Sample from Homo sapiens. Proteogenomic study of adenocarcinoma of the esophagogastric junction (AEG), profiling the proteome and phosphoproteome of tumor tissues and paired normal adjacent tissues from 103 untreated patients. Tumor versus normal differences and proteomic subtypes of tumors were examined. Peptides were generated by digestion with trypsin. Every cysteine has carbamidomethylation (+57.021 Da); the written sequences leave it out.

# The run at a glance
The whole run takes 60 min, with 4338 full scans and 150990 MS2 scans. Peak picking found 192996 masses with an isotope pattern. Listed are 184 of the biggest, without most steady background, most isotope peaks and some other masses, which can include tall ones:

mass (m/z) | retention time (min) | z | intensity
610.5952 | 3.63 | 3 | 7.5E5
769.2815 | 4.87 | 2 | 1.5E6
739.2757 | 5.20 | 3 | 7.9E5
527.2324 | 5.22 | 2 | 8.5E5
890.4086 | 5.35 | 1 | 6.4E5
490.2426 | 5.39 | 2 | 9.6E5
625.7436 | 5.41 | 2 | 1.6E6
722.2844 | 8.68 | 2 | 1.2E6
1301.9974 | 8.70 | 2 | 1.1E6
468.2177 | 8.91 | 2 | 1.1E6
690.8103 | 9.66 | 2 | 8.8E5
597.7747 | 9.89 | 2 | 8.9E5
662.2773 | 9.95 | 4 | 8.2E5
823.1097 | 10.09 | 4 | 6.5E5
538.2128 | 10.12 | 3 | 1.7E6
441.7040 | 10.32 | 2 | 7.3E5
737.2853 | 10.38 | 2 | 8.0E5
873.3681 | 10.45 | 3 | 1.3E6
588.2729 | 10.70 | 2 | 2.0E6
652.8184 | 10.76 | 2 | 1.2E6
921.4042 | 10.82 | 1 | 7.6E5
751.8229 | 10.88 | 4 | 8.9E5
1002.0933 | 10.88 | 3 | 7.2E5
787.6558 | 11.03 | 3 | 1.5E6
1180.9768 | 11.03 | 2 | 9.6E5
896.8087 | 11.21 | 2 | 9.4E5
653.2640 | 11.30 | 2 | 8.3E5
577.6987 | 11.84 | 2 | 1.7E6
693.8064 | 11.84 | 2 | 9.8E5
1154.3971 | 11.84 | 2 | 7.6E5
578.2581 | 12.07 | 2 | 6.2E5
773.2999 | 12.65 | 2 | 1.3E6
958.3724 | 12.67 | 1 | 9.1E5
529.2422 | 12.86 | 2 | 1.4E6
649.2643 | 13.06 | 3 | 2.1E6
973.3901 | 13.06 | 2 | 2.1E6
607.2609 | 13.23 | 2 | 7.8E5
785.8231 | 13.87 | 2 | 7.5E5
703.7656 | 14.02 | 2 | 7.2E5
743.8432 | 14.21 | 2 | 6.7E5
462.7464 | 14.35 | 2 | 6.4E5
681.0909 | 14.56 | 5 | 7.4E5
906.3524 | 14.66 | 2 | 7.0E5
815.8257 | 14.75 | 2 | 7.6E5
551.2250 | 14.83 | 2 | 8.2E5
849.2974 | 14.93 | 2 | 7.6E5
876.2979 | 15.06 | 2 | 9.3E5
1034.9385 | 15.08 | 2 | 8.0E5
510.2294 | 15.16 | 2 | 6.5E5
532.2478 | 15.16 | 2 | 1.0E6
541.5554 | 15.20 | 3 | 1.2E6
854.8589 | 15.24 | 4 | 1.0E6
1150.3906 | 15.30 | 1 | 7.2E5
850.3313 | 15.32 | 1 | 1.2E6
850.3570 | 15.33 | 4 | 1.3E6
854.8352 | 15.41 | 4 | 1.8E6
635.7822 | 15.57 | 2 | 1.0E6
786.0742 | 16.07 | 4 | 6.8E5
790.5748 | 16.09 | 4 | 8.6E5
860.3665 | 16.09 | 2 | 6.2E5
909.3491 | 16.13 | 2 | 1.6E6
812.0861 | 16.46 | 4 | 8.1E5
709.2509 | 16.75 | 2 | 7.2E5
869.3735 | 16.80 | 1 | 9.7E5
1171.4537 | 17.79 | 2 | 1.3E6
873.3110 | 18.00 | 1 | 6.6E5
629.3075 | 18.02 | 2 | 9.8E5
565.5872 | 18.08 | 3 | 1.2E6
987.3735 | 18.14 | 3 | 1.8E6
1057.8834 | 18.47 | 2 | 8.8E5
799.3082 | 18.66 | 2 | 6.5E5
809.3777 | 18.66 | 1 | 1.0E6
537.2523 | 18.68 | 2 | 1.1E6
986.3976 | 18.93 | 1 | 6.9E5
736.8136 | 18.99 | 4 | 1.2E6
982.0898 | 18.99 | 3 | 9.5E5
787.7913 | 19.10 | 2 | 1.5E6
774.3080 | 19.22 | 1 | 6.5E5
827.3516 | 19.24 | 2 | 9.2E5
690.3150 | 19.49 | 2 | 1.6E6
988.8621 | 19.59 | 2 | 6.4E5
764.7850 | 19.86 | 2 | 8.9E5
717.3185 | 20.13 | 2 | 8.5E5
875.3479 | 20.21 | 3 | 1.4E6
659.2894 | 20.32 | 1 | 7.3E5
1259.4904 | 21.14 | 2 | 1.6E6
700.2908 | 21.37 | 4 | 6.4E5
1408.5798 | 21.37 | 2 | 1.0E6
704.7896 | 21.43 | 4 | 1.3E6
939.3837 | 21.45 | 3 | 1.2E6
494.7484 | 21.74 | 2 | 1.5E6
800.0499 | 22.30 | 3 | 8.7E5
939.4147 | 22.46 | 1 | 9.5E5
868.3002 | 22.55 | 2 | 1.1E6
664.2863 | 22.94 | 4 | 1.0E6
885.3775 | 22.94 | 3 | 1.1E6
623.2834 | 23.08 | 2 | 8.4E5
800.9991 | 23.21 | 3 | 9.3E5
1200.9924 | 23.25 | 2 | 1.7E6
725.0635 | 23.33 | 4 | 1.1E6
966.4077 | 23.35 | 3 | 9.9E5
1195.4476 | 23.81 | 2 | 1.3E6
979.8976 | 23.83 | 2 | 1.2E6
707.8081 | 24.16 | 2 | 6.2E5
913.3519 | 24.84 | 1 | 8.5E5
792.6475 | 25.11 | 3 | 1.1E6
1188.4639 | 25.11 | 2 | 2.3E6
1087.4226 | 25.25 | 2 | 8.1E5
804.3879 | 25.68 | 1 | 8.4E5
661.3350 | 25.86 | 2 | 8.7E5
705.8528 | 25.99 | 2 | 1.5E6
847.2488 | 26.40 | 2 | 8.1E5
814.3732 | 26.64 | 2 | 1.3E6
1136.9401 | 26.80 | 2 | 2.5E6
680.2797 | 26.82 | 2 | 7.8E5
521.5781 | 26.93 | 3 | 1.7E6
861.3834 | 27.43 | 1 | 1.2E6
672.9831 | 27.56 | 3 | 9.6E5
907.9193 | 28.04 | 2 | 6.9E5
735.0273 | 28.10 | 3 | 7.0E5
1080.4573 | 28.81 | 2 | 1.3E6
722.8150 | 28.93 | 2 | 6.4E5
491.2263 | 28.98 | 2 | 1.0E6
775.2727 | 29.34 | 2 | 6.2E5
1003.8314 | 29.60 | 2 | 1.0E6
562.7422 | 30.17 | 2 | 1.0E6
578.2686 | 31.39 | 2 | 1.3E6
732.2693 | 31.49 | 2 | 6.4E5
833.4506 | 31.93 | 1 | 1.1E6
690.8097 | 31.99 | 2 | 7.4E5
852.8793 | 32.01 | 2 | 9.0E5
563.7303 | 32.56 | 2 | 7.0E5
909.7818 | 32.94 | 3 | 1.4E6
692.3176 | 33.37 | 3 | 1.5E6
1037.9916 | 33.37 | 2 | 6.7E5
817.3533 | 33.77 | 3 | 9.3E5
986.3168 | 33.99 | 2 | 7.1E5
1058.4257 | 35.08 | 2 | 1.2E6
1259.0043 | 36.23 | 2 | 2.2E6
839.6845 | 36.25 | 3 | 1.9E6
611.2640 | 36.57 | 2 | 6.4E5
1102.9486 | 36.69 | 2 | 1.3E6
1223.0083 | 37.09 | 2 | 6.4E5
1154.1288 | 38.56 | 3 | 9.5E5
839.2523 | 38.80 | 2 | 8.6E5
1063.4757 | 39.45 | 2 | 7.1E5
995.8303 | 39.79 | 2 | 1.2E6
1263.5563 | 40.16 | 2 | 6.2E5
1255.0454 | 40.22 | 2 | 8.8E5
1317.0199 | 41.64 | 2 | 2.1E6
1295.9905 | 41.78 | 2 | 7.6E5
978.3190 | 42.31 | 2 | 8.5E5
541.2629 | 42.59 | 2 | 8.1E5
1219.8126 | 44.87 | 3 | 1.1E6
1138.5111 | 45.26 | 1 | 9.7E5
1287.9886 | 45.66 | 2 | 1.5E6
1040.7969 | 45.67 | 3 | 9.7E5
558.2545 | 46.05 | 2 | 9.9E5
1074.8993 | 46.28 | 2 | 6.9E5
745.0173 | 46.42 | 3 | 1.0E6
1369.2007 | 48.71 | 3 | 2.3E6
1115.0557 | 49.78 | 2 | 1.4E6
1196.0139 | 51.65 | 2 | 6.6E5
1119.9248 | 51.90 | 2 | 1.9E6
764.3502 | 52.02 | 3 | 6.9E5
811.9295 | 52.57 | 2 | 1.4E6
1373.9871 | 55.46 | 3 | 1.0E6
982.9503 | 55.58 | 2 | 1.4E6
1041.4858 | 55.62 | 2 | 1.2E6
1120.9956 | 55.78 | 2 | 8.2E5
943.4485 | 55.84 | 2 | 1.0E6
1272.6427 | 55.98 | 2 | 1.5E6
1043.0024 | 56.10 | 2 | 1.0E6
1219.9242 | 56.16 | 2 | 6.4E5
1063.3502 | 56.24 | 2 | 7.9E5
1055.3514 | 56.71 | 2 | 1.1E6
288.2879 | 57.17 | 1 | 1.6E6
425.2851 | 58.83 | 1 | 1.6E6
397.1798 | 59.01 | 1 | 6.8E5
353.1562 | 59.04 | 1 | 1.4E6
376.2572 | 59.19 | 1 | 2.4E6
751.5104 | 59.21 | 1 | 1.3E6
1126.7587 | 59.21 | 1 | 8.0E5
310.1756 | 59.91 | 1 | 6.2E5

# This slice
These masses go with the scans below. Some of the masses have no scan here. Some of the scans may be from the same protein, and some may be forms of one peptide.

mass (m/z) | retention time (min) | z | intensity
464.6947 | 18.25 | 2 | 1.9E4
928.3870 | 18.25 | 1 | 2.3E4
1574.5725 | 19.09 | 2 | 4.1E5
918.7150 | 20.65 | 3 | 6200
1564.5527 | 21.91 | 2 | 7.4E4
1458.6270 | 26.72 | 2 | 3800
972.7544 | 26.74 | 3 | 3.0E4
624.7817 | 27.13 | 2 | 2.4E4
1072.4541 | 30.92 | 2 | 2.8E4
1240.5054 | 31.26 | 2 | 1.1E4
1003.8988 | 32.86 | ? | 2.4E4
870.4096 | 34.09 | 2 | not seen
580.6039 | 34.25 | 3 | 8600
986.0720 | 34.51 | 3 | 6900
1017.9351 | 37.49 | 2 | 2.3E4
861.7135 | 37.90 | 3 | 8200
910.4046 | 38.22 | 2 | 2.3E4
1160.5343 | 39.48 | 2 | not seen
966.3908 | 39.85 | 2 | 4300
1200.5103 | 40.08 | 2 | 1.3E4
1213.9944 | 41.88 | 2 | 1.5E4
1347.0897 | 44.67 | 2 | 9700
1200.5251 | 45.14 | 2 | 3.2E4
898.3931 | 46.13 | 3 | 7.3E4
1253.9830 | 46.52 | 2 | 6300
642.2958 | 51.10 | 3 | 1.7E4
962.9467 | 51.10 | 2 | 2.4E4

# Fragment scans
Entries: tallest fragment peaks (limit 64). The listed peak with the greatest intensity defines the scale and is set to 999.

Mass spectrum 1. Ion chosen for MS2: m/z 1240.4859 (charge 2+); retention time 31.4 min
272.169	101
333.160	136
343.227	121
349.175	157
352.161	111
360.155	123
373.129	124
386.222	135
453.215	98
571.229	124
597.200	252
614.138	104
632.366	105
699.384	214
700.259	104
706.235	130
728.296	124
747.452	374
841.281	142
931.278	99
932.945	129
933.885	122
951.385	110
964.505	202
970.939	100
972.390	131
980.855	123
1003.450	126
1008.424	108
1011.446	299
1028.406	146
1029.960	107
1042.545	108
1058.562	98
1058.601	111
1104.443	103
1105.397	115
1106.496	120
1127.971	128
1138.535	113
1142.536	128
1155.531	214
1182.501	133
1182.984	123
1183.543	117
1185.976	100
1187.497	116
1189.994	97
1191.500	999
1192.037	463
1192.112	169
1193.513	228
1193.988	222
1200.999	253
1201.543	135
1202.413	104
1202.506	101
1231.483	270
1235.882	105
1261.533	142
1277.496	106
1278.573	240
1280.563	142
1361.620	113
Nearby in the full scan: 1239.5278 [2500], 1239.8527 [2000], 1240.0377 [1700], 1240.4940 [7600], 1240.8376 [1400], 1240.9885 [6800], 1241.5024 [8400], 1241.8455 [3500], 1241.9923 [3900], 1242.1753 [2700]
Peaks accounted for: [(272.169, "y2+"), (386.222, "y3+"), (699.384, "y6+"), (1106.496, "y9+"), (1278.573, "y11+"), (597.200, "b5+"), (1202.413, "b11+"), (1261.533, "y11-NH3+"), (933.885, "y17-NH3++"), (1104.443, "b11-H3PO4+"), (1191.500, "parent-H3PO4++"), (1231.483, "parent-H2O++")]
Hits:
1. GRS(+79.97)SESSCGVDGDYEDAELNPR: 0.35
2. GRSS(+79.97)ESSCGVDGDYEDAELNPR: 0.30
3. GRSSESS(+79.97)CGVDGDYEDAELNPR: 0.10
4. GRSSES(+79.97)SCGVDGDYEDAELNPR: 0.10
Same sequence; the site is what is uncertain.
Protein: Breakpoint cluster region protein (BCR, P11274)

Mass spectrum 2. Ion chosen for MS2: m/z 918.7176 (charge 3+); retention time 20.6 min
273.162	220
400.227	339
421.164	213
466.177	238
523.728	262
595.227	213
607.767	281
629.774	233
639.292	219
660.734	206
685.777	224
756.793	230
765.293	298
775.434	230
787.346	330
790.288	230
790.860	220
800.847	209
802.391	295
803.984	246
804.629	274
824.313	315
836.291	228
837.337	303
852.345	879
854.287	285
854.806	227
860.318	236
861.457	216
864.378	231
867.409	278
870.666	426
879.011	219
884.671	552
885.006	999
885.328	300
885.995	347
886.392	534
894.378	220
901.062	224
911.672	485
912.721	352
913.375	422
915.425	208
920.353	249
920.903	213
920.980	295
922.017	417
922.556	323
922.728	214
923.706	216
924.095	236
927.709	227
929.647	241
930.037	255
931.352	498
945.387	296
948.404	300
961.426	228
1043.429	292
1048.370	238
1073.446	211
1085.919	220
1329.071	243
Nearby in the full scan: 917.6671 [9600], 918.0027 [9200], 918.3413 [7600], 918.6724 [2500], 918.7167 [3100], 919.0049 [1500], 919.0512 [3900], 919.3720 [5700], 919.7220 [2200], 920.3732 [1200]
Peaks accounted for: [(867.409, "y7+"), (595.227, "b5+"), (837.337, "b7+"), (765.293, "b13++"), (852.345, "b15++"), (1043.429, "b19++"), (756.793, "b13-NH3++"), (912.721, "parent-H2O+++")]
Hits:
1. SRS(+79.97)PSQNSQQSFDSSSPPTPQCHK: 0.40
2. S(+79.97)RSPSQNSQQSFDSSSPPTPQCHK: 0.35
3. SRSPS(+79.97)QNSQQSFDSSSPPTPQCHK: 0.10
Same sequence; the site is what is uncertain.
Protein: Breakpoint cluster region protein (BCR, P11274), if the peptide is right

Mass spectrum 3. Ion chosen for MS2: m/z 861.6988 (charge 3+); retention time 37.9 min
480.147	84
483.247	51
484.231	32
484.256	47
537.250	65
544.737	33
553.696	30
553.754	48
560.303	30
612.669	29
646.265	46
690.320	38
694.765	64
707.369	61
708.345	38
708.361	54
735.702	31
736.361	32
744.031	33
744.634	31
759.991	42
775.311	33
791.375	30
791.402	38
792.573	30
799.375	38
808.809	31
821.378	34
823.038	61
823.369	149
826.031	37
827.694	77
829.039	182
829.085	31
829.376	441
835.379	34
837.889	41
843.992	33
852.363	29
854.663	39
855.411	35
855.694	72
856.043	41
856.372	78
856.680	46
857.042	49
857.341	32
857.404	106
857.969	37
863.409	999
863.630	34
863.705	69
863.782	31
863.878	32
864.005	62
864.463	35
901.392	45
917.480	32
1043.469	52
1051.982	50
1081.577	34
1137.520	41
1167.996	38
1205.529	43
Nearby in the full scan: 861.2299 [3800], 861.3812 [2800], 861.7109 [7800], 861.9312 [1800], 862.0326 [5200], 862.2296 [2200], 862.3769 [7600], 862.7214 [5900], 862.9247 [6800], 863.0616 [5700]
Peaks accounted for: [(835.379, "y7+"), (553.754, "y10++"), (694.765, "y12++"), (808.809, "y14++"), (537.250, "b4+"), (707.369, "b6+"), (544.737, "y10-H2O++"), (690.320, "b6-NH3+"), (829.039, "parent-H3PO4+++"), (855.694, "parent-H2O+++"), (856.043, "parent-NH3+++"), (829.376, "parent-H3PO4+++ isotope"), (856.372, "parent-NH3+++ isotope")]
Hits:
1. RHQDGLPYIDDS(+79.97)PSSS(+79.97)PHLSSK: 0.45
2. RHQDGLPYIDDS(+79.97)PSSSPHLSS(+79.97)K: 0.15
3. RHQDGLPYIDDS(+79.97)PSSSPHLS(+79.97)SK: 0.15
Same sequence; the site is what is uncertain.
Protein: Breakpoint cluster region protein (BCR, P11274), if the peptide is right

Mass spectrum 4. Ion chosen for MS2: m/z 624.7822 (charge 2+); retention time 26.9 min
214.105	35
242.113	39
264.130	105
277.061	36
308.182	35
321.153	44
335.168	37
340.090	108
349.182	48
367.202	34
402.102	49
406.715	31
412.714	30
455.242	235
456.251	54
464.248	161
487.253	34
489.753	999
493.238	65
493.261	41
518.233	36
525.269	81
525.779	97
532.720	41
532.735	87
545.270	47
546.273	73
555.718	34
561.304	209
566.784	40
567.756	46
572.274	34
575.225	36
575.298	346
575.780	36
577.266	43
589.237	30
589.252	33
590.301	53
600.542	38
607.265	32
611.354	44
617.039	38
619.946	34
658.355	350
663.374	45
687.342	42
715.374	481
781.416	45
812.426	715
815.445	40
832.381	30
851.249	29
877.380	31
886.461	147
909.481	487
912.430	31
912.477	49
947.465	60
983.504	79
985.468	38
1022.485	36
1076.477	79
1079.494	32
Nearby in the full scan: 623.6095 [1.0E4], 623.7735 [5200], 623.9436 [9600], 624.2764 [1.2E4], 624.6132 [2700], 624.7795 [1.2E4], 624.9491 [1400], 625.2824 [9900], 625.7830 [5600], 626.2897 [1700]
Peaks accounted for: [(367.202, "y3+"), (464.248, "y4+"), (561.304, "y5+"), (658.355, "y6+"), (715.374, "y7+"), (812.426, "y8+"), (406.715, "y8++"), (909.481, "y9+"), (455.242, "y9++"), (1076.477, "y10+"), (340.090, "b3+"), (349.182, "y3-H2O+"), (489.753, "y10-H3PO4++"), (525.269, "y11-H3PO4++"), (242.113, "b3-H3PO4+"), (493.238, "b6-H3PO4+"), (687.342, "b8-H3PO4+"), (947.465, "b10-H3PO4+")]
Hits:
1. TAS(+79.97)PPGPPPYGK: 0.99
Protein: Atrophin-1 (ATN1, P54259)

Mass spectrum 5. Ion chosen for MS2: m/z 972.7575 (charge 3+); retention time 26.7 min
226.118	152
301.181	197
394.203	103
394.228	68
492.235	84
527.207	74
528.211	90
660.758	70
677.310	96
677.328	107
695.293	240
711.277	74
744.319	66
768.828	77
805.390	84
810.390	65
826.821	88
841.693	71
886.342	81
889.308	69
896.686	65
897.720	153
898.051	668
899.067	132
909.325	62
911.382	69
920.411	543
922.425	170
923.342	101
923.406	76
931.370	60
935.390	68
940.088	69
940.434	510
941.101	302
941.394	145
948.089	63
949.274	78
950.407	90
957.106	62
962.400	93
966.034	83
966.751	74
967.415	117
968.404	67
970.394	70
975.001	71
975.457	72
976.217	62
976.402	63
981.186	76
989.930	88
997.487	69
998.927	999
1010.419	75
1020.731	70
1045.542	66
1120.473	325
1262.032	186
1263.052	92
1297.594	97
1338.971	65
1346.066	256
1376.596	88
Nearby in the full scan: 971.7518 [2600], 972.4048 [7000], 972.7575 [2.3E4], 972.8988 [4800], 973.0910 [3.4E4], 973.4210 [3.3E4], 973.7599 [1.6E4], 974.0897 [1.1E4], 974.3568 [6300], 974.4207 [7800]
Peaks accounted for: [(711.277, "y7+"), (923.342, "y9+"), (1376.596, "y13+"), (950.407, "y18++"), (998.927, "y19++"), (1120.473, "y22++"), (1262.032, "y25++"), (1346.066, "y27++"), (897.720, "y27+++"), (226.118, "b2+"), (394.203, "b4+"), (677.328, "b7+"), (805.390, "b9+"), (920.411, "b10+"), (744.319, "y14-H2O++"), (941.394, "y18-H2O++"), (989.930, "y19-H2O++"), (940.088, "parent-H3PO4+++"), (966.751, "parent-H2O+++"), (527.207, "int PADGAD")]
Hits:
1. PQPAPADGADPPPAEEPEARPDGEGS(+79.97)PGK: 0.90
Protein: Breakpoint cluster region protein (BCR, P11274)

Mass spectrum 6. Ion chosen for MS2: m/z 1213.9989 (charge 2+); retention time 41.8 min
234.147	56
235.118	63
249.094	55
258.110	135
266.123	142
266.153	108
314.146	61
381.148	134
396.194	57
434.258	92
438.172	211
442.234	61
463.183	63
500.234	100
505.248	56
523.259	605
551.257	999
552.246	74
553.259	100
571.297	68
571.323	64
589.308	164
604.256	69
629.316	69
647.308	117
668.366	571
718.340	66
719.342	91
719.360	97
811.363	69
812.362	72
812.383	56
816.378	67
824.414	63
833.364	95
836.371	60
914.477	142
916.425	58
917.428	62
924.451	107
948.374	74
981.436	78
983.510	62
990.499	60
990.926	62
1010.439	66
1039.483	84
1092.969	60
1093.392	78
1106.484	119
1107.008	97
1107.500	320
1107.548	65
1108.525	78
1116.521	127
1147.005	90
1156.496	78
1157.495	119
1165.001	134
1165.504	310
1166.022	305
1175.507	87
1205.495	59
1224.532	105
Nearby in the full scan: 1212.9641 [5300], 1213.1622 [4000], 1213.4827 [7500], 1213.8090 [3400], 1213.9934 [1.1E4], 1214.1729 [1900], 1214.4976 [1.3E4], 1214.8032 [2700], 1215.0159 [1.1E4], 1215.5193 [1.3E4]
Peaks accounted for: [(234.147, "y2+"), (434.258, "y4+"), (571.323, "y5+"), (668.366, "y6+"), (1106.484, "y10+"), (266.123, "b2+"), (381.148, "b3+"), (438.172, "b4+"), (551.257, "b5+"), (811.363, "b7+"), (924.451, "b8+"), (1039.483, "b9+"), (824.414, "y8-H3PO4+"), (1175.507, "y11-H3PO4+"), (249.094, "b2-NH3+"), (948.374, "b17-H3PO4++"), (523.259, "a5+"), (1165.001, "parent-H3PO4++"), (1205.495, "parent-NH3++"), (604.256, "int PYIDD"), (1165.504, "parent-H3PO4++ isotope")]
Hits:
1. HQDGLPYIDDS(+79.97)PSSS(+79.97)PHLSSK: 0.75
2. HQDGLPYIDDS(+79.97)PSS(+79.97)SPHLSSK: 0.10
3. HQDGLPYIDDS(+79.97)PS(+79.97)SSPHLSSK: 0.10
Same sequence; the site is what is uncertain.
Protein: Breakpoint cluster region protein (BCR, P11274)

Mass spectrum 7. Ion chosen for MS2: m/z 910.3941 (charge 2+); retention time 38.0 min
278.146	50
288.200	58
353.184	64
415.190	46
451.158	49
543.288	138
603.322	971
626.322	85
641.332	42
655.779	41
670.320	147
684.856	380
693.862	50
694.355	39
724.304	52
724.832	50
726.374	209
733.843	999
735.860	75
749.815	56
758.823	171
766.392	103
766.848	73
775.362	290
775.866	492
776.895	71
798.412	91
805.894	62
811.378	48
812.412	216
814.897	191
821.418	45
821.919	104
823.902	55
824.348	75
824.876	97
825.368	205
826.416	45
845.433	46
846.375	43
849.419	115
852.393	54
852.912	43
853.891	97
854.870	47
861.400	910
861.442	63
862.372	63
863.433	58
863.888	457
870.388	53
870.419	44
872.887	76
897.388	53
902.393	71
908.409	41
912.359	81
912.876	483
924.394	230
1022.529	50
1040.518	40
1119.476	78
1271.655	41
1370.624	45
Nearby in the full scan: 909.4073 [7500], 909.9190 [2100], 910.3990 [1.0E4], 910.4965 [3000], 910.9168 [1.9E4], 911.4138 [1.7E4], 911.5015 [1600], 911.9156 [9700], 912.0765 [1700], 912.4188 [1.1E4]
Peaks accounted for: [(603.322, "y5+"), (924.394, "y8+"), (733.843, "y13++"), (824.348, "y14++"), (451.158, "b4+"), (826.416, "y8-H3PO4+"), (1271.655, "y12-H3PO4+"), (684.856, "y13-H3PO4++"), (724.832, "y13-H2O++"), (775.362, "y14-H3PO4++"), (353.184, "b4-H3PO4+"), (670.320, "b7-H3PO4+"), (798.412, "b8-H3PO4+"), (1119.476, "b11-H3PO4+"), (861.400, "parent-H3PO4++"), (543.288, "int PPGYK"), (775.866, "y14-H3PO4++ isotope")]
Hits:
1. TAT(+79.97)PPGYKPGS(+79.97)PPSFR: 0.90
Protein: Atrophin-1 (ATN1, P54259)

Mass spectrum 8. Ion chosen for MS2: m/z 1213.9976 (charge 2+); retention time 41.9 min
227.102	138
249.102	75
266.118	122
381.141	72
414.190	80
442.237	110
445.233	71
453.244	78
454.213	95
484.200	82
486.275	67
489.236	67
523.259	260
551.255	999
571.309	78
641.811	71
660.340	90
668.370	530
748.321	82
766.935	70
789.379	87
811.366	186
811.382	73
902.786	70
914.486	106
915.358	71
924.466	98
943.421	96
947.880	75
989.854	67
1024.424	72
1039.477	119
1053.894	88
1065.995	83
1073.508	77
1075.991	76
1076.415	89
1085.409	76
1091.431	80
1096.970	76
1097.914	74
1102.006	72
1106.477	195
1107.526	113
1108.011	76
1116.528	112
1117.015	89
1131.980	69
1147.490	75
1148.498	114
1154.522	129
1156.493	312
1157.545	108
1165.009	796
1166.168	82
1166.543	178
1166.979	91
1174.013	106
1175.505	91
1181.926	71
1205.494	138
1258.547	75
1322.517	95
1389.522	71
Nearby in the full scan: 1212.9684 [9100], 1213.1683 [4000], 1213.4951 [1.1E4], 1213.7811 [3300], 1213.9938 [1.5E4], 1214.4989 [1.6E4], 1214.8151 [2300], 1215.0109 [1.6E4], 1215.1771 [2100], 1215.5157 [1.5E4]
Peaks accounted for: [(571.309, "y5+"), (668.370, "y6+"), (1106.477, "y10+"), (266.118, "b2+"), (551.255, "b5+"), (811.366, "b7+"), (924.466, "b8+"), (1039.477, "b9+"), (1154.522, "b10+"), (1053.894, "b18++"), (1175.505, "y11-H3PO4+"), (249.102, "b2-NH3+"), (523.259, "a5+"), (1165.009, "parent-H3PO4++"), (1205.494, "parent-NH3++")]
Hits:
1. HQDGLPYIDDS(+79.97)PSSS(+79.97)PHLSSK: 0.65
2. HQDGLPYIDDS(+79.97)PS(+79.97)SSPHLSSK: 0.10
3. HQDGLPYIDDS(+79.97)PSS(+79.97)SPHLSSK: 0.10
Same sequence; the site is what is uncertain.
Protein: Breakpoint cluster region protein (BCR, P11274)

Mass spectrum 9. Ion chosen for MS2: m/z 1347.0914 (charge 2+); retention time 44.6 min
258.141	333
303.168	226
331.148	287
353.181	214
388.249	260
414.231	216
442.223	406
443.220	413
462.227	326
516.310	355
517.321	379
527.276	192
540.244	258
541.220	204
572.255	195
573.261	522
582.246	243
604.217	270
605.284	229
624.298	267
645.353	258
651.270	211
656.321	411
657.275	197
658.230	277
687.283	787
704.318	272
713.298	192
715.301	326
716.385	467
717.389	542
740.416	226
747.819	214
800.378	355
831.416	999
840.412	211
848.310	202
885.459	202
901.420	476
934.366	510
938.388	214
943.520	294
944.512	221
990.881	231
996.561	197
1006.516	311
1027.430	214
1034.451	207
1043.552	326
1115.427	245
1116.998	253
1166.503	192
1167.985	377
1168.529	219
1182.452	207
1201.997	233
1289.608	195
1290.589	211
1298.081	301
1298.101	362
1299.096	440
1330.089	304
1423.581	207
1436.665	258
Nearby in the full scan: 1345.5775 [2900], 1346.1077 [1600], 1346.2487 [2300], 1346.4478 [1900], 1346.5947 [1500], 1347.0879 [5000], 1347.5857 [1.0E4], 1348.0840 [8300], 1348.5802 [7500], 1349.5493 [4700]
Peaks accounted for: [(388.249, "y3+"), (516.310, "y4+"), (645.353, "y5+"), (716.385, "y6+"), (943.520, "y8+"), (258.141, "y2-NH3+"), (443.220, "b5-H3PO4+"), (572.255, "b6-H3PO4+"), (687.283, "b7-H3PO4+"), (800.378, "b8-H3PO4+"), (901.420, "b9-H3PO4+"), (1298.101, "parent-H3PO4++"), (442.223, "int DVLN")]
Hits:
1. S(+79.97)SKSAEDLTDGSYDDVLNAEQLQK: 0.70
2. SSKS(+79.97)AEDLTDGSYDDVLNAEQLQK: 0.10
Same sequence; the site is what is uncertain.
Protein: Isoform 2 of Armadillo repeat-containing protein 10 (ARMC10, Q8N2F6-2) (or a close relative)

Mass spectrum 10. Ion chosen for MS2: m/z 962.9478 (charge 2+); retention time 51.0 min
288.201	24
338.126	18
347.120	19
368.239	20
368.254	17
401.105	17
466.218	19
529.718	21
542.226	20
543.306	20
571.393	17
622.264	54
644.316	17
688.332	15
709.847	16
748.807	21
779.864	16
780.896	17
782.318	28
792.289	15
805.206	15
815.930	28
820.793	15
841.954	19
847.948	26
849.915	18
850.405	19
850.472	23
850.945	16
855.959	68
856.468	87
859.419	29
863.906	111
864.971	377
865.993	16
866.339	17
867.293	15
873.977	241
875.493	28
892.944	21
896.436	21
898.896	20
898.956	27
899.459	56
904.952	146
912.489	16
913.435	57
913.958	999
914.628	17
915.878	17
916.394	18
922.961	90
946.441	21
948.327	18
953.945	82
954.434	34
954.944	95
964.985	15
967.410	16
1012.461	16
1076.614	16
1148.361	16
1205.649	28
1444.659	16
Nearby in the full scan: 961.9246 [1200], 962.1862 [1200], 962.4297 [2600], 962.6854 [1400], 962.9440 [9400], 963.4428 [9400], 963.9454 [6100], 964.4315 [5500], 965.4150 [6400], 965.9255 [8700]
Peaks accounted for: [(288.201, "y2+"), (571.393, "y5+"), (1076.614, "y9+"), (1205.649, "y10+"), (898.896, "y14++"), (466.218, "b3+"), (849.915, "y14-H3PO4++"), (368.239, "b3-H3PO4+"), (622.264, "b5-H3PO4+"), (866.339, "b7-H3PO4+"), (913.958, "parent-H3PO4++"), (953.945, "parent-H2O++"), (954.434, "parent-NH3++")]
Hits:
1. KRT(+79.97)SS(+79.97)EDNLYLAVLR: 0.55
2. KRT(+79.97)S(+79.97)SEDNLYLAVLR: 0.25
3. KRTS(+79.97)S(+79.97)EDNLYLAVLR: 0.15
Same sequence; the site is what is uncertain.
Protein: Isoform 4 of Plectin (PLEC, Q15149-4)

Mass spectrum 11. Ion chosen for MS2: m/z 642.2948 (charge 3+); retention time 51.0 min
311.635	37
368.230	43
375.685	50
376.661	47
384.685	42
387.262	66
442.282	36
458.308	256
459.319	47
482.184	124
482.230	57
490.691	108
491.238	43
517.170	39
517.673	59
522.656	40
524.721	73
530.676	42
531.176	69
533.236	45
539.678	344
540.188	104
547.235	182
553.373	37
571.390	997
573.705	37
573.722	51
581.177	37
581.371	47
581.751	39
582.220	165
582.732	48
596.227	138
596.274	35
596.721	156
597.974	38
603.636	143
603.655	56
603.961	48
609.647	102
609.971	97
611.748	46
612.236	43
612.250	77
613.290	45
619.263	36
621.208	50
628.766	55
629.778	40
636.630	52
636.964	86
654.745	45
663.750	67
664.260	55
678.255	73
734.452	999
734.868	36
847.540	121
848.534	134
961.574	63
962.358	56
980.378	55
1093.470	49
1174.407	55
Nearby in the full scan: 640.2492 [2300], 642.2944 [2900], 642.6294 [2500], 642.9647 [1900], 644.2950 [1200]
Peaks accounted for: [(387.262, "y3+"), (458.308, "y4+"), (571.390, "y5+"), (734.452, "y6+"), (847.540, "y7+"), (961.574, "y8+"), (539.678, "b8++"), (596.227, "b9++"), (311.635, "b5-H3PO4++"), (980.378, "b8-H3PO4+"), (490.691, "b8-H3PO4++"), (530.676, "b8-H2O++"), (531.176, "b8-NH3++"), (1093.470, "b9-H3PO4+"), (1174.407, "b9-NH3+"), (547.235, "b9-H3PO4++"), (628.766, "b10-H3PO4++"), (609.647, "parent-H3PO4+++"), (636.630, "parent-NH3+++"), (636.964, "parent-NH3+++ isotope")]
Hits:
1. KRTS(+79.97)S(+79.97)EDNLYLAVLR: 0.50
2. KRT(+79.97)SS(+79.97)EDNLYLAVLR: 0.20
3. KRT(+79.97)S(+79.97)SEDNLYLAVLR: 0.15
Same sequence; the site is what is uncertain.
Protein: Isoform 4 of Plectin (PLEC, Q15149-4)

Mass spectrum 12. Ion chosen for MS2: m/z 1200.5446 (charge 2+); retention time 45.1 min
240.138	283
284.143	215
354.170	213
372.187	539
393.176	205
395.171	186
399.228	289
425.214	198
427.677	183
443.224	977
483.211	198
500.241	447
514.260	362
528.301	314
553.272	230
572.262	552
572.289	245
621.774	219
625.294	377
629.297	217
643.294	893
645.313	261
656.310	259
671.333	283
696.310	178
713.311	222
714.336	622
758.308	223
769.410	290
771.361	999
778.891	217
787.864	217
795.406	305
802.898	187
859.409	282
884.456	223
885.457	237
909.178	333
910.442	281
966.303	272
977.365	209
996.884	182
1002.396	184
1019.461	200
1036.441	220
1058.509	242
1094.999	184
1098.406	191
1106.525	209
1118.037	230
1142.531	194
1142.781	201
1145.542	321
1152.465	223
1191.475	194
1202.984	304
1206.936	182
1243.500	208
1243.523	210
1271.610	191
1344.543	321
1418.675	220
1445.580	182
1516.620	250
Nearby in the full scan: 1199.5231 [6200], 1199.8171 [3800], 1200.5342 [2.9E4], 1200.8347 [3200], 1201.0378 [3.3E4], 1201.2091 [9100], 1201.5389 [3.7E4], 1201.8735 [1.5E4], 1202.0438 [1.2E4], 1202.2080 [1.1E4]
Peaks accounted for: [(1243.500, "y11+"), (1344.543, "y12+"), (1445.580, "y13+"), (1516.620, "y14+"), (372.187, "b5+"), (443.224, "b6+"), (514.260, "b7+"), (643.294, "b8+"), (714.336, "b9+"), (771.361, "b10+"), (884.456, "b11+"), (1145.542, "y11-H3PO4+"), (1418.675, "y14-H3PO4+"), (354.170, "b5-H2O+"), (425.214, "b6-H2O+"), (625.294, "b8-H2O+"), (885.457, "b11+ isotope")]
Hits:
1. AAAASAAEAGIATTGTEDS(+79.97)DDALLK: 0.85
Protein: Putative PIP5K1A and PSMD4-like protein (PIPSL, A2A3N6) (or a close relative)

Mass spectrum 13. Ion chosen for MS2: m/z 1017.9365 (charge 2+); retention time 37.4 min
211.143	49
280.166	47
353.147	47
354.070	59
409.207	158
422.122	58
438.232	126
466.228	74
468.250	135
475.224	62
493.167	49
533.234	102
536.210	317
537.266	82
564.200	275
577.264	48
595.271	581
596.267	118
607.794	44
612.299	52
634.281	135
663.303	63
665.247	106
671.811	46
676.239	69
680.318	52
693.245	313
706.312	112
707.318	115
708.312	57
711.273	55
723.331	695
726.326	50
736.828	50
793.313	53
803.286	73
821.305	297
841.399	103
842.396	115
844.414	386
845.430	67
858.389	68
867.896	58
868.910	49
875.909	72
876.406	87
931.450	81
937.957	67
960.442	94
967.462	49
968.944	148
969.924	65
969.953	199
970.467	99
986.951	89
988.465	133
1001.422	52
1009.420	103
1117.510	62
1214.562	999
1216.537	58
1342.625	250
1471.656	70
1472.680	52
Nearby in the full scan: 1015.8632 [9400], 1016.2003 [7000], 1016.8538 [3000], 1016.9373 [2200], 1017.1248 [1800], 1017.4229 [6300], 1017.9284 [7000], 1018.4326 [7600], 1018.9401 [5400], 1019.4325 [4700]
Peaks accounted for: [(533.234, "y4+"), (634.281, "y5+"), (844.414, "y7+"), (931.450, "y8+"), (988.465, "y9+"), (1117.510, "y10+"), (1214.562, "y11+"), (607.794, "y11++"), (1342.625, "y12+"), (671.811, "y12++"), (1471.656, "y13+"), (841.399, "y15++"), (354.070, "b3+"), (564.200, "b5+"), (693.245, "b6+"), (821.305, "b7+"), (970.467, "y9-H2O+"), (663.303, "y12-NH3++"), (875.909, "y16-H3PO4++"), (353.147, "b4-H3PO4+"), (466.228, "b5-H3PO4+"), (595.271, "b6-H3PO4+"), (723.331, "b7-H3PO4+"), (803.286, "b7-H2O+"), (536.210, "a5+"), (793.313, "a7+"), (968.944, "parent-H3PO4++"), (1009.420, "parent-NH3++"), (211.143, "int PL"), (493.167, "int DS(+79.97)PL"), (876.406, "y16-H3PO4++ isotope")]
Hits:
1. ADS(+79.97)PLEQPEGSPLTQDDR: 0.99
Protein: Macrophage colony-stimulating factor 1 (CSF1, P09603)

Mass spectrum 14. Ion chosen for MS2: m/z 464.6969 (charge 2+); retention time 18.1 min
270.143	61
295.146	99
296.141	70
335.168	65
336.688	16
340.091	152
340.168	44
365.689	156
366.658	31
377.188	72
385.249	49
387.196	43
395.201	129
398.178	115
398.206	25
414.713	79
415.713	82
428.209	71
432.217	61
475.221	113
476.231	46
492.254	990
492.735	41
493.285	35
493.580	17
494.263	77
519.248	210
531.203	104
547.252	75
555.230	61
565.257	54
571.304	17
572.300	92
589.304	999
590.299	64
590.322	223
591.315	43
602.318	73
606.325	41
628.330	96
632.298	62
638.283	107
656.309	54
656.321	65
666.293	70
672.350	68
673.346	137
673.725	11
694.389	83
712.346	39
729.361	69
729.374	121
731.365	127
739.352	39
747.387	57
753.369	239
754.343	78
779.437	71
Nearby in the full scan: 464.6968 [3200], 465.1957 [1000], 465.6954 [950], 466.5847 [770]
Peaks accounted for: [(395.201, "y3+"), (492.254, "y4+"), (589.304, "y5+"), (340.091, "b3+"), (475.221, "y4-NH3+"), (672.350, "y6-H3PO4+"), (729.374, "y7-H3PO4+"), (656.309, "b7-H3PO4+"), (415.713, "parent-H3PO4++")]
Hits:
1. TGT(+79.97)PPGYR: 0.85
2. T(+79.97)GTPPGYR: 0.15
Same sequence; the site is what is uncertain.
Protein: Atrophin-1 (ATN1, P54259)

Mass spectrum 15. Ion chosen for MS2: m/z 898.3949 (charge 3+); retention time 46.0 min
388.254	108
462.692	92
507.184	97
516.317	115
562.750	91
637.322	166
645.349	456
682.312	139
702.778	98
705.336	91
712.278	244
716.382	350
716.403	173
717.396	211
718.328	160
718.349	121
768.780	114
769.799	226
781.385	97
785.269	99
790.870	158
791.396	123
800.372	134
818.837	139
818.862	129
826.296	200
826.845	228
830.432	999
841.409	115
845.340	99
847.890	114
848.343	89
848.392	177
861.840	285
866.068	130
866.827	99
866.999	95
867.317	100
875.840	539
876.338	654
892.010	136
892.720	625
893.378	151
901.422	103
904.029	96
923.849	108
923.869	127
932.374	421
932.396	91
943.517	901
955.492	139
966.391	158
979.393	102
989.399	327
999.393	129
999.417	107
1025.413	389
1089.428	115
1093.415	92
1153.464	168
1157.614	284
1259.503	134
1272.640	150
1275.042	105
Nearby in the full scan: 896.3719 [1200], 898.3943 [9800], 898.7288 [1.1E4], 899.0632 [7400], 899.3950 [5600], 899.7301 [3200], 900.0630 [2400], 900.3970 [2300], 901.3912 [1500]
Peaks accounted for: [(388.254, "y3+"), (516.317, "y4+"), (645.349, "y5+"), (716.403, "y6+"), (830.432, "y7+"), (943.517, "y8+"), (1157.614, "y10+"), (1272.640, "y11+"), (718.349, "y12++"), (847.890, "y15++"), (785.269, "b7+"), (999.393, "b9+"), (768.780, "b14++"), (826.296, "b15++"), (875.840, "b16++"), (932.374, "b17++"), (989.399, "b18++"), (1089.428, "b20++"), (1153.464, "b21++"), (781.385, "y14-H2O++"), (800.372, "b8-H3PO4+"), (901.422, "b9-H3PO4+"), (826.845, "b16-H3PO4++"), (866.827, "b16-H2O++"), (867.317, "b16-NH3++"), (923.869, "b17-NH3++"), (892.720, "parent-NH3+++"), (848.392, "y15++ isotope"), (876.338, "b16++ isotope")]
Hits:
1. S(+79.97)SKSAEDLTDGSYDDVLNAEQLQK: 0.45
2. SSKS(+79.97)AEDLTDGSYDDVLNAEQLQK: 0.30
3. SS(+79.97)KSAEDLTDGSYDDVLNAEQLQK: 0.25
Same sequence; the site is what is uncertain.
Protein: Isoform 2 of Armadillo repeat-containing protein 10 (ARMC10, Q8N2F6-2) (or a close relative)

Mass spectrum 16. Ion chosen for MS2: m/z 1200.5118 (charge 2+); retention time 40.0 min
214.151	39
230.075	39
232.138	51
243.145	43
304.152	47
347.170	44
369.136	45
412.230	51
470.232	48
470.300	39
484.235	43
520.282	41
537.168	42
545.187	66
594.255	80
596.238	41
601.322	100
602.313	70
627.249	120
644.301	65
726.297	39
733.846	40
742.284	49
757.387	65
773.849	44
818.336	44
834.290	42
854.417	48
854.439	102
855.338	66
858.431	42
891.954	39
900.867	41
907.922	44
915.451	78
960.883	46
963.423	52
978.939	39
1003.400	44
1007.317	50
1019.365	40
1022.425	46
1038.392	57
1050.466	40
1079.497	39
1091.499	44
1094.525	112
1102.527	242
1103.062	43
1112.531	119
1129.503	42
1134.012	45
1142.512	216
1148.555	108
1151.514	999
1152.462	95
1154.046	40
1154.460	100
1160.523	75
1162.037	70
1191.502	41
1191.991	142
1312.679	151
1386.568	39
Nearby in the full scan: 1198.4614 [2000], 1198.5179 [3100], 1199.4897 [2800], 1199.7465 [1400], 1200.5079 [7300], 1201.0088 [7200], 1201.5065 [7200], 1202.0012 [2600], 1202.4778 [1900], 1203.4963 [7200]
Peaks accounted for: [(232.138, "y2+"), (347.170, "y3+"), (627.249, "y5+"), (742.284, "y6+"), (1154.460, "y10+"), (854.439, "b7+"), (644.301, "y6-H3PO4+"), (757.387, "y7-H3PO4+"), (907.922, "y16-H3PO4++"), (1148.555, "b10-H3PO4+"), (1151.514, "parent-H3PO4++"), (1191.502, "parent-H2O++"), (1191.991, "parent-NH3++")]
Hits:
1. TEQELPRPQS(+79.97)PSDLDS(+79.97)LDGR: 0.85
Protein: Atrophin-1 (ATN1, P54259)

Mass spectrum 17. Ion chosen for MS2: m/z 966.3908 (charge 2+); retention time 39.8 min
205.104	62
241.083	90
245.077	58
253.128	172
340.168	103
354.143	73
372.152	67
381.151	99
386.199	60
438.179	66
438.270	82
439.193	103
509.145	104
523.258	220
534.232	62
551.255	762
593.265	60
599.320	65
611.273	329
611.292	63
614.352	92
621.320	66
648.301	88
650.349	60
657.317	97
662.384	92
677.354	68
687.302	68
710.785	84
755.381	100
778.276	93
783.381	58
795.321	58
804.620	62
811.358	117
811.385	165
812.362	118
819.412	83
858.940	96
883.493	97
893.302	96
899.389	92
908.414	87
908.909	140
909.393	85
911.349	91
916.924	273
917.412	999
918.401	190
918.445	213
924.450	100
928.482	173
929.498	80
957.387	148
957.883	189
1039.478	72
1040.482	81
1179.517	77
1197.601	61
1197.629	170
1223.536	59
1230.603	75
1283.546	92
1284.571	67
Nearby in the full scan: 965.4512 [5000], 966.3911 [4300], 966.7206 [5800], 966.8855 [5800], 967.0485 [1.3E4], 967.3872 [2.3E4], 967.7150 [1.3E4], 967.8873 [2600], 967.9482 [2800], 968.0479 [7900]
Peaks accounted for: [(253.128, "y2+"), (340.168, "y3+"), (611.273, "y6+"), (778.276, "y7+"), (893.302, "y8+"), (381.151, "b3+"), (438.179, "b4+"), (551.255, "b5+"), (648.301, "b6+"), (811.385, "b7+"), (924.450, "b8+"), (1039.478, "b9+"), (593.265, "y6-H2O+"), (795.321, "y8-H3PO4+"), (1283.546, "y12-H3PO4+"), (534.232, "b5-NH3+"), (1223.536, "b11-H3PO4+"), (523.258, "a5+"), (917.412, "parent-H3PO4++"), (957.387, "parent-H2O++"), (957.883, "parent-NH3++"), (1040.482, "b9+ isotope")]
Hits:
1. HQDGLPYIDDS(+79.97)PSSSPH: 0.95
Protein: Breakpoint cluster region protein (BCR, P11274)

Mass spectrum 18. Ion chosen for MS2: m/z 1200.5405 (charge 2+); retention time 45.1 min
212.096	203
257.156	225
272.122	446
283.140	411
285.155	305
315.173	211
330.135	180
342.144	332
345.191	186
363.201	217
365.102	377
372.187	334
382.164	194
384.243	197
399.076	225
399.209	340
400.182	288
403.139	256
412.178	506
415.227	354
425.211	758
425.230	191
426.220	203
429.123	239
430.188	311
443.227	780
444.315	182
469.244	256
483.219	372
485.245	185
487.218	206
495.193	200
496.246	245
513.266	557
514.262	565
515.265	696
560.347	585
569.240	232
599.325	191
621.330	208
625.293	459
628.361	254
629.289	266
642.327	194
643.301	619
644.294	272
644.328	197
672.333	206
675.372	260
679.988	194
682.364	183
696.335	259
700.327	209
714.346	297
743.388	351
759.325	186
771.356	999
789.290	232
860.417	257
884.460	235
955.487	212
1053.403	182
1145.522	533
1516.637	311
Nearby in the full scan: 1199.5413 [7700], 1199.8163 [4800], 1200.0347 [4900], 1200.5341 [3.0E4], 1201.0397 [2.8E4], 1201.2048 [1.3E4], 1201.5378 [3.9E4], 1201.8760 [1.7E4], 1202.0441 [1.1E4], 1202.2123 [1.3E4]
Same precursor as scan 12 and at about the same time. Recurring here: scan 12's b5+, b6+, b7+, b8+, b9+, b10+, b11+ and y14+.
Peaks accounted for: [(444.315, "y4+"), (1516.637, "y14+"), (285.155, "b4+"), (372.187, "b5+"), (443.227, "b6+"), (514.262, "b7+"), (643.301, "b8+"), (714.346, "b9+"), (771.356, "b10+"), (884.460, "b11+"), (955.487, "b12+"), (743.388, "y7-H3PO4+"), (1145.522, "y11-H3PO4+"), (425.211, "b6-H2O+"), (496.246, "b7-H2O+"), (625.293, "b8-H2O+"), (696.335, "b9-H2O+"), (415.227, "a6+"), (272.122, "int AAE")]
Hits:
1. AAAASAAEAGIATTGTEDS(+79.97)DDALLK: 0.98
Protein: Putative PIP5K1A and PSMD4-like protein (PIPSL, A2A3N6) (or a close relative)

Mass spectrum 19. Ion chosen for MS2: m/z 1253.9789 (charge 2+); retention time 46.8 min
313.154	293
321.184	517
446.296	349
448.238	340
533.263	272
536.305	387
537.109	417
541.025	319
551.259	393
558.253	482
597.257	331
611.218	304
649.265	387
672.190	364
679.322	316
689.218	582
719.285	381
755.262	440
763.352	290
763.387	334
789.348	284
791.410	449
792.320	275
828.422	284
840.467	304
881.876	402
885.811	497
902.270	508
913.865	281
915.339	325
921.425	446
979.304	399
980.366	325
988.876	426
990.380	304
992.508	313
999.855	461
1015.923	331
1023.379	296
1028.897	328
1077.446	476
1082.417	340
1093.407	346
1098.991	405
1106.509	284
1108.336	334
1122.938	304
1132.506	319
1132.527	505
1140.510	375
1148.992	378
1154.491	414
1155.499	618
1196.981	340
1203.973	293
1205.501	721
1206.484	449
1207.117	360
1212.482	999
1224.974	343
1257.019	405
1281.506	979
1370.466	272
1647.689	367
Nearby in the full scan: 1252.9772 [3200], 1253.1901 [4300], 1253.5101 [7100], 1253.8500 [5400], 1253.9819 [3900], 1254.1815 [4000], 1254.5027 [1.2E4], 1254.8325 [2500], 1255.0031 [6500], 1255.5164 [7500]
Peaks accounted for: nothing assigned
Hits: unknown

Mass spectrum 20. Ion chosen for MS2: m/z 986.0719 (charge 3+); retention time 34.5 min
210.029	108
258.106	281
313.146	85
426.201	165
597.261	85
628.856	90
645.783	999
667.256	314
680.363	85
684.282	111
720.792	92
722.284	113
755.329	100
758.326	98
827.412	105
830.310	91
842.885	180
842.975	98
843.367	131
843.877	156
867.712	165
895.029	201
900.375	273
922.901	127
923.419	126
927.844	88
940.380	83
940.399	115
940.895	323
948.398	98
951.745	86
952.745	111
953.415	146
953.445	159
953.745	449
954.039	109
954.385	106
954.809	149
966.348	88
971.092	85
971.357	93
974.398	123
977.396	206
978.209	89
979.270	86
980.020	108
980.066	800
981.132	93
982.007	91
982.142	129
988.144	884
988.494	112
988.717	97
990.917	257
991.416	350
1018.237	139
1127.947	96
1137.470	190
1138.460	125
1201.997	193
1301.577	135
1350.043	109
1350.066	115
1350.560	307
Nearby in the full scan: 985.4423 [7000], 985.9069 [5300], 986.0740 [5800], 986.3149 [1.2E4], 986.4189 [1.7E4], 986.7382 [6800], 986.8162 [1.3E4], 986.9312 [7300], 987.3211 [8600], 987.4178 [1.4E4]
Peaks accounted for: [(597.261, "y10++"), (645.783, "y11++"), (940.399, "y16++"), (990.917, "y17++"), (1350.066, "y23++"), (900.375, "y23+++"), (258.106, "b2+"), (426.201, "b4+"), (684.282, "b6+"), (1127.947, "b19++"), (842.885, "y15-H3PO4++"), (667.256, "b6-NH3+"), (830.310, "b7-NH3+"), (953.415, "parent-H3PO4+++"), (980.066, "parent-H2O+++"), (953.745, "parent-H3PO4+++ isotope"), (991.416, "y17++ isotope"), (1350.560, "y23++ isotope")]
Hits:
1. QEPAEEYETPES(+79.97)PVPPARS(+79.97)PS(+79.97)PPPK: 0.25
Protein: Atrophin-1 (ATN1, P54259), if the peptide is right

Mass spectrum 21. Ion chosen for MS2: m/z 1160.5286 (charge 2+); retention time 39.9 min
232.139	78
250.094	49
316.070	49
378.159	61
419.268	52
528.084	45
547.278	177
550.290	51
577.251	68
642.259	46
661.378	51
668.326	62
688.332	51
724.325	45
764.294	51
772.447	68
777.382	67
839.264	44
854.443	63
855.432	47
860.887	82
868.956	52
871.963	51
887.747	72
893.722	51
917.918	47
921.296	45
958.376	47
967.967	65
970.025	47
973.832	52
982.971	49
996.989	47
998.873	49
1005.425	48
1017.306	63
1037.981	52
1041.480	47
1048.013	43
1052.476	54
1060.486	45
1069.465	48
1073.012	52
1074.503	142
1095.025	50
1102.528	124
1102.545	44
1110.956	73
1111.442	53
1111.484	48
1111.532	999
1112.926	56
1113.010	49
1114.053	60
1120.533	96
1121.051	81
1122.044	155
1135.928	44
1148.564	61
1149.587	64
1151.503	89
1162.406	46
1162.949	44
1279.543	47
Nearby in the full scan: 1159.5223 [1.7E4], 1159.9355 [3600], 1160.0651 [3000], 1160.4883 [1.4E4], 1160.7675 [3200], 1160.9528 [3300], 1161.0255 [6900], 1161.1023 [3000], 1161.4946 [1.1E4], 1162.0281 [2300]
Compared with scan 16, the neutral mass is about 79.97 Da lighter. The peaks in common include that scan's b7+ and y2+. Moved by the same mass: that scan's y5+ to 547.278, y10+ to 1074.503.
Peaks accounted for: [(232.139, "y2+"), (547.278, "y5+"), (1074.503, "y10+"), (854.443, "b7+"), (1148.564, "b10-H3PO4+"), (1111.532, "parent-H3PO4++"), (1151.503, "parent-H2O++")]
Hits:
1. TEQELPRPQS(+79.97)PSDLDSLDGR: 0.60
Protein: Atrophin-1 (ATN1, P54259), if the peptide is right

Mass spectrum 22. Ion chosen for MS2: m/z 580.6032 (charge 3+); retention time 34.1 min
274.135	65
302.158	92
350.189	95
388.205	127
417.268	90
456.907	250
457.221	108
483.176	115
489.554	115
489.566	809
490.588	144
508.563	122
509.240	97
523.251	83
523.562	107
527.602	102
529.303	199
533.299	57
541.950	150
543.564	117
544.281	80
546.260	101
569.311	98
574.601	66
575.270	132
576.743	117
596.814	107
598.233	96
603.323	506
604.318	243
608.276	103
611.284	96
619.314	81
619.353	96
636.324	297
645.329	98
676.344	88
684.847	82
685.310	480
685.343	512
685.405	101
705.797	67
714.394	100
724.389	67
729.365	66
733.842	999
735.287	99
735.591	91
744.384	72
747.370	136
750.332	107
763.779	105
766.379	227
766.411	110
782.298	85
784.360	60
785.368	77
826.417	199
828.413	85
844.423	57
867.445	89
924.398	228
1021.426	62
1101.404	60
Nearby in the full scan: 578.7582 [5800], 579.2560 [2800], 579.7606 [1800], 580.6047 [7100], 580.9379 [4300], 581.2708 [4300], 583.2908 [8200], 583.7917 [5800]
Compared with scan 7, this peptide measures about 79.99 Da lighter. Shared peaks include scan 7's y5+, y8+ and y13++. Moved by the same mass, divided by the ion's charge: scan 7's y14++ to 784.360.
Peaks accounted for: [(603.323, "y5+"), (302.158, "y5++"), (924.398, "y8+"), (608.276, "y10++"), (685.310, "y12++"), (733.842, "y13++"), (784.360, "y14++"), (274.135, "b3+"), (729.365, "y7-H3PO4+"), (826.417, "y8-H3PO4+"), (636.324, "y12-H3PO4++"), (684.847, "y13-H3PO4++"), (574.601, "parent-H2O+++")]
Hits:
1. TATPPGYKPGS(+79.97)PPSFR: 0.85
2. TATPPGY(+79.97)KPGSPPSFR: 0.05
Same sequence; the site is what is uncertain.
Protein: Atrophin-1 (ATN1, P54259)

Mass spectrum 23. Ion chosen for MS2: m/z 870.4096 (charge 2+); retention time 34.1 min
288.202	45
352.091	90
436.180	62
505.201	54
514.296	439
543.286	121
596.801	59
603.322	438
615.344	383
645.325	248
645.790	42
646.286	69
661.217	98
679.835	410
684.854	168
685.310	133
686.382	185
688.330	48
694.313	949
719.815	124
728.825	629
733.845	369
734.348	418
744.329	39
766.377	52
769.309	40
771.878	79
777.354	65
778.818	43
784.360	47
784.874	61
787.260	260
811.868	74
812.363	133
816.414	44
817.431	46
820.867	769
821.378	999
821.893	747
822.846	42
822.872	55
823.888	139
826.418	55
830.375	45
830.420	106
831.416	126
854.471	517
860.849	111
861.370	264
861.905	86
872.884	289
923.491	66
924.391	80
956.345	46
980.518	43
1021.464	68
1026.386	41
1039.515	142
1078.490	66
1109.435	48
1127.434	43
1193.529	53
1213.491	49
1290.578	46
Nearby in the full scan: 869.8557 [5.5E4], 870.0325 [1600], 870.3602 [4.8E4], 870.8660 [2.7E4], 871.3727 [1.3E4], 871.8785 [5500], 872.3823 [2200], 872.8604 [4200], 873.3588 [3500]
Same neutral mass as scan 22, at another charge and at about the same time. Shared peaks include that scan's y5+, y8+, y12++, y13++ and y14++.
Peaks accounted for: [(603.322, "y5+"), (924.391, "y8+"), (685.310, "y12++"), (733.845, "y13++"), (784.360, "y14++"), (688.330, "b7+"), (816.414, "b8+"), (826.418, "y8-H3PO4+"), (684.854, "y13-H3PO4++"), (1039.515, "b11-H3PO4+"), (734.348, "b15-H3PO4++"), (861.905, "parent-NH3++")]
Hits:
1. TATPPGYKPGS(+79.97)PPSFR: 0.90
Protein: Atrophin-1 (ATN1, P54259)

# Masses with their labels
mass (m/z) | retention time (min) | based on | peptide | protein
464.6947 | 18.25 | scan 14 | TGT(+79.97)PPGYR (site uncertain) | ATN1
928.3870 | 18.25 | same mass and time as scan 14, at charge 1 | TGT(+79.97)PPGYR (site uncertain) | ATN1
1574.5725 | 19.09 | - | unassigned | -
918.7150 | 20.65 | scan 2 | SRS(+79.97)PSQNSQQSFDSSSPPTPQCHK (only a guess) | BCR, if the peptide is right
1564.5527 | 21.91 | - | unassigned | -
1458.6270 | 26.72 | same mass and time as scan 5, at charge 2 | PQPAPADGADPPPAEEPEARPDGEGS(+79.97)PGK | BCR
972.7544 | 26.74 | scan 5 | PQPAPADGADPPPAEEPEARPDGEGS(+79.97)PGK | BCR
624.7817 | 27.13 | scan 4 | TAS(+79.97)PPGPPPYGK | ATN1
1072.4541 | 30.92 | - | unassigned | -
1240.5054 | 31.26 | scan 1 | GRS(+79.97)SESSCGVDGDYEDAELNPR (site uncertain) | BCR
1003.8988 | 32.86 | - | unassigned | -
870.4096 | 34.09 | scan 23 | TATPPGYKPGS(+79.97)PPSFR | ATN1
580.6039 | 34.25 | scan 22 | TATPPGYKPGS(+79.97)PPSFR (site uncertain) | ATN1
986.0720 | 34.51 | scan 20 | QEPAEEYETPES(+79.97)PVPPARS(+79.97)PS(+79.97)PPPK (only a guess) | ATN1, if the peptide is right
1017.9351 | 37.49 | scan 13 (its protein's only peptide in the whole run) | ADS(+79.97)PLEQPEGSPLTQDDR | CSF1 (rests on one peptide)
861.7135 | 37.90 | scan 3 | RHQDGLPYIDDS(+79.97)PSSS(+79.97)PHLSSK (only a guess) | BCR, if the peptide is right
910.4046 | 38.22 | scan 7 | TAT(+79.97)PPGYKPGS(+79.97)PPSFR | ATN1
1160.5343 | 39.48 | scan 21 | TEQELPRPQS(+79.97)PSDLDSLDGR (uncertain) | ATN1, if the peptide is right
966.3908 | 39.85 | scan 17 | HQDGLPYIDDS(+79.97)PSSSPH | BCR
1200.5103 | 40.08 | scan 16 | TEQELPRPQS(+79.97)PSDLDS(+79.97)LDGR | ATN1
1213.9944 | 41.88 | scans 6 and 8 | HQDGLPYIDDS(+79.97)PSSS(+79.97)PHLSSK (site uncertain) | BCR
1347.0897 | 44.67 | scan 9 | S(+79.97)SKSAEDLTDGSYDDVLNAEQLQK (site uncertain) | ARMC10 (or a close relative)
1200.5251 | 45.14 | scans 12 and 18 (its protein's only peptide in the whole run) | AAAASAAEAGIATTGTEDS(+79.97)DDALLK | PIPSL (or a close relative) (rests on one peptide)
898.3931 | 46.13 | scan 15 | S(+79.97)SKSAEDLTDGSYDDVLNAEQLQK (site uncertain) | ARMC10 (or a close relative)
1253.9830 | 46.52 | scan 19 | unassigned | -
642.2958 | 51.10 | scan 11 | KRTS(+79.97)S(+79.97)EDNLYLAVLR (site uncertain) | PLEC
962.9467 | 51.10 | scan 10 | KRT(+79.97)SS(+79.97)EDNLYLAVLR (site uncertain) | PLEC

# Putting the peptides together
- Scans 1, 5, 6, 8 and 17: 4 peptides of Breakpoint cluster region protein (BCR, P11274). These scans cover residues 97-125, 233-254 and 449-469 of its 1271 residues. Scans 2 and 3 may belong here too.
- Scans 4, 7, 14, 16, 22 and 23: 4 peptides of Atrophin-1 (ATN1, P54259). These scans cover residues 92-111, 630-641 and 651-674 of its 1190 residues. Scans 20 and 21 may belong here too.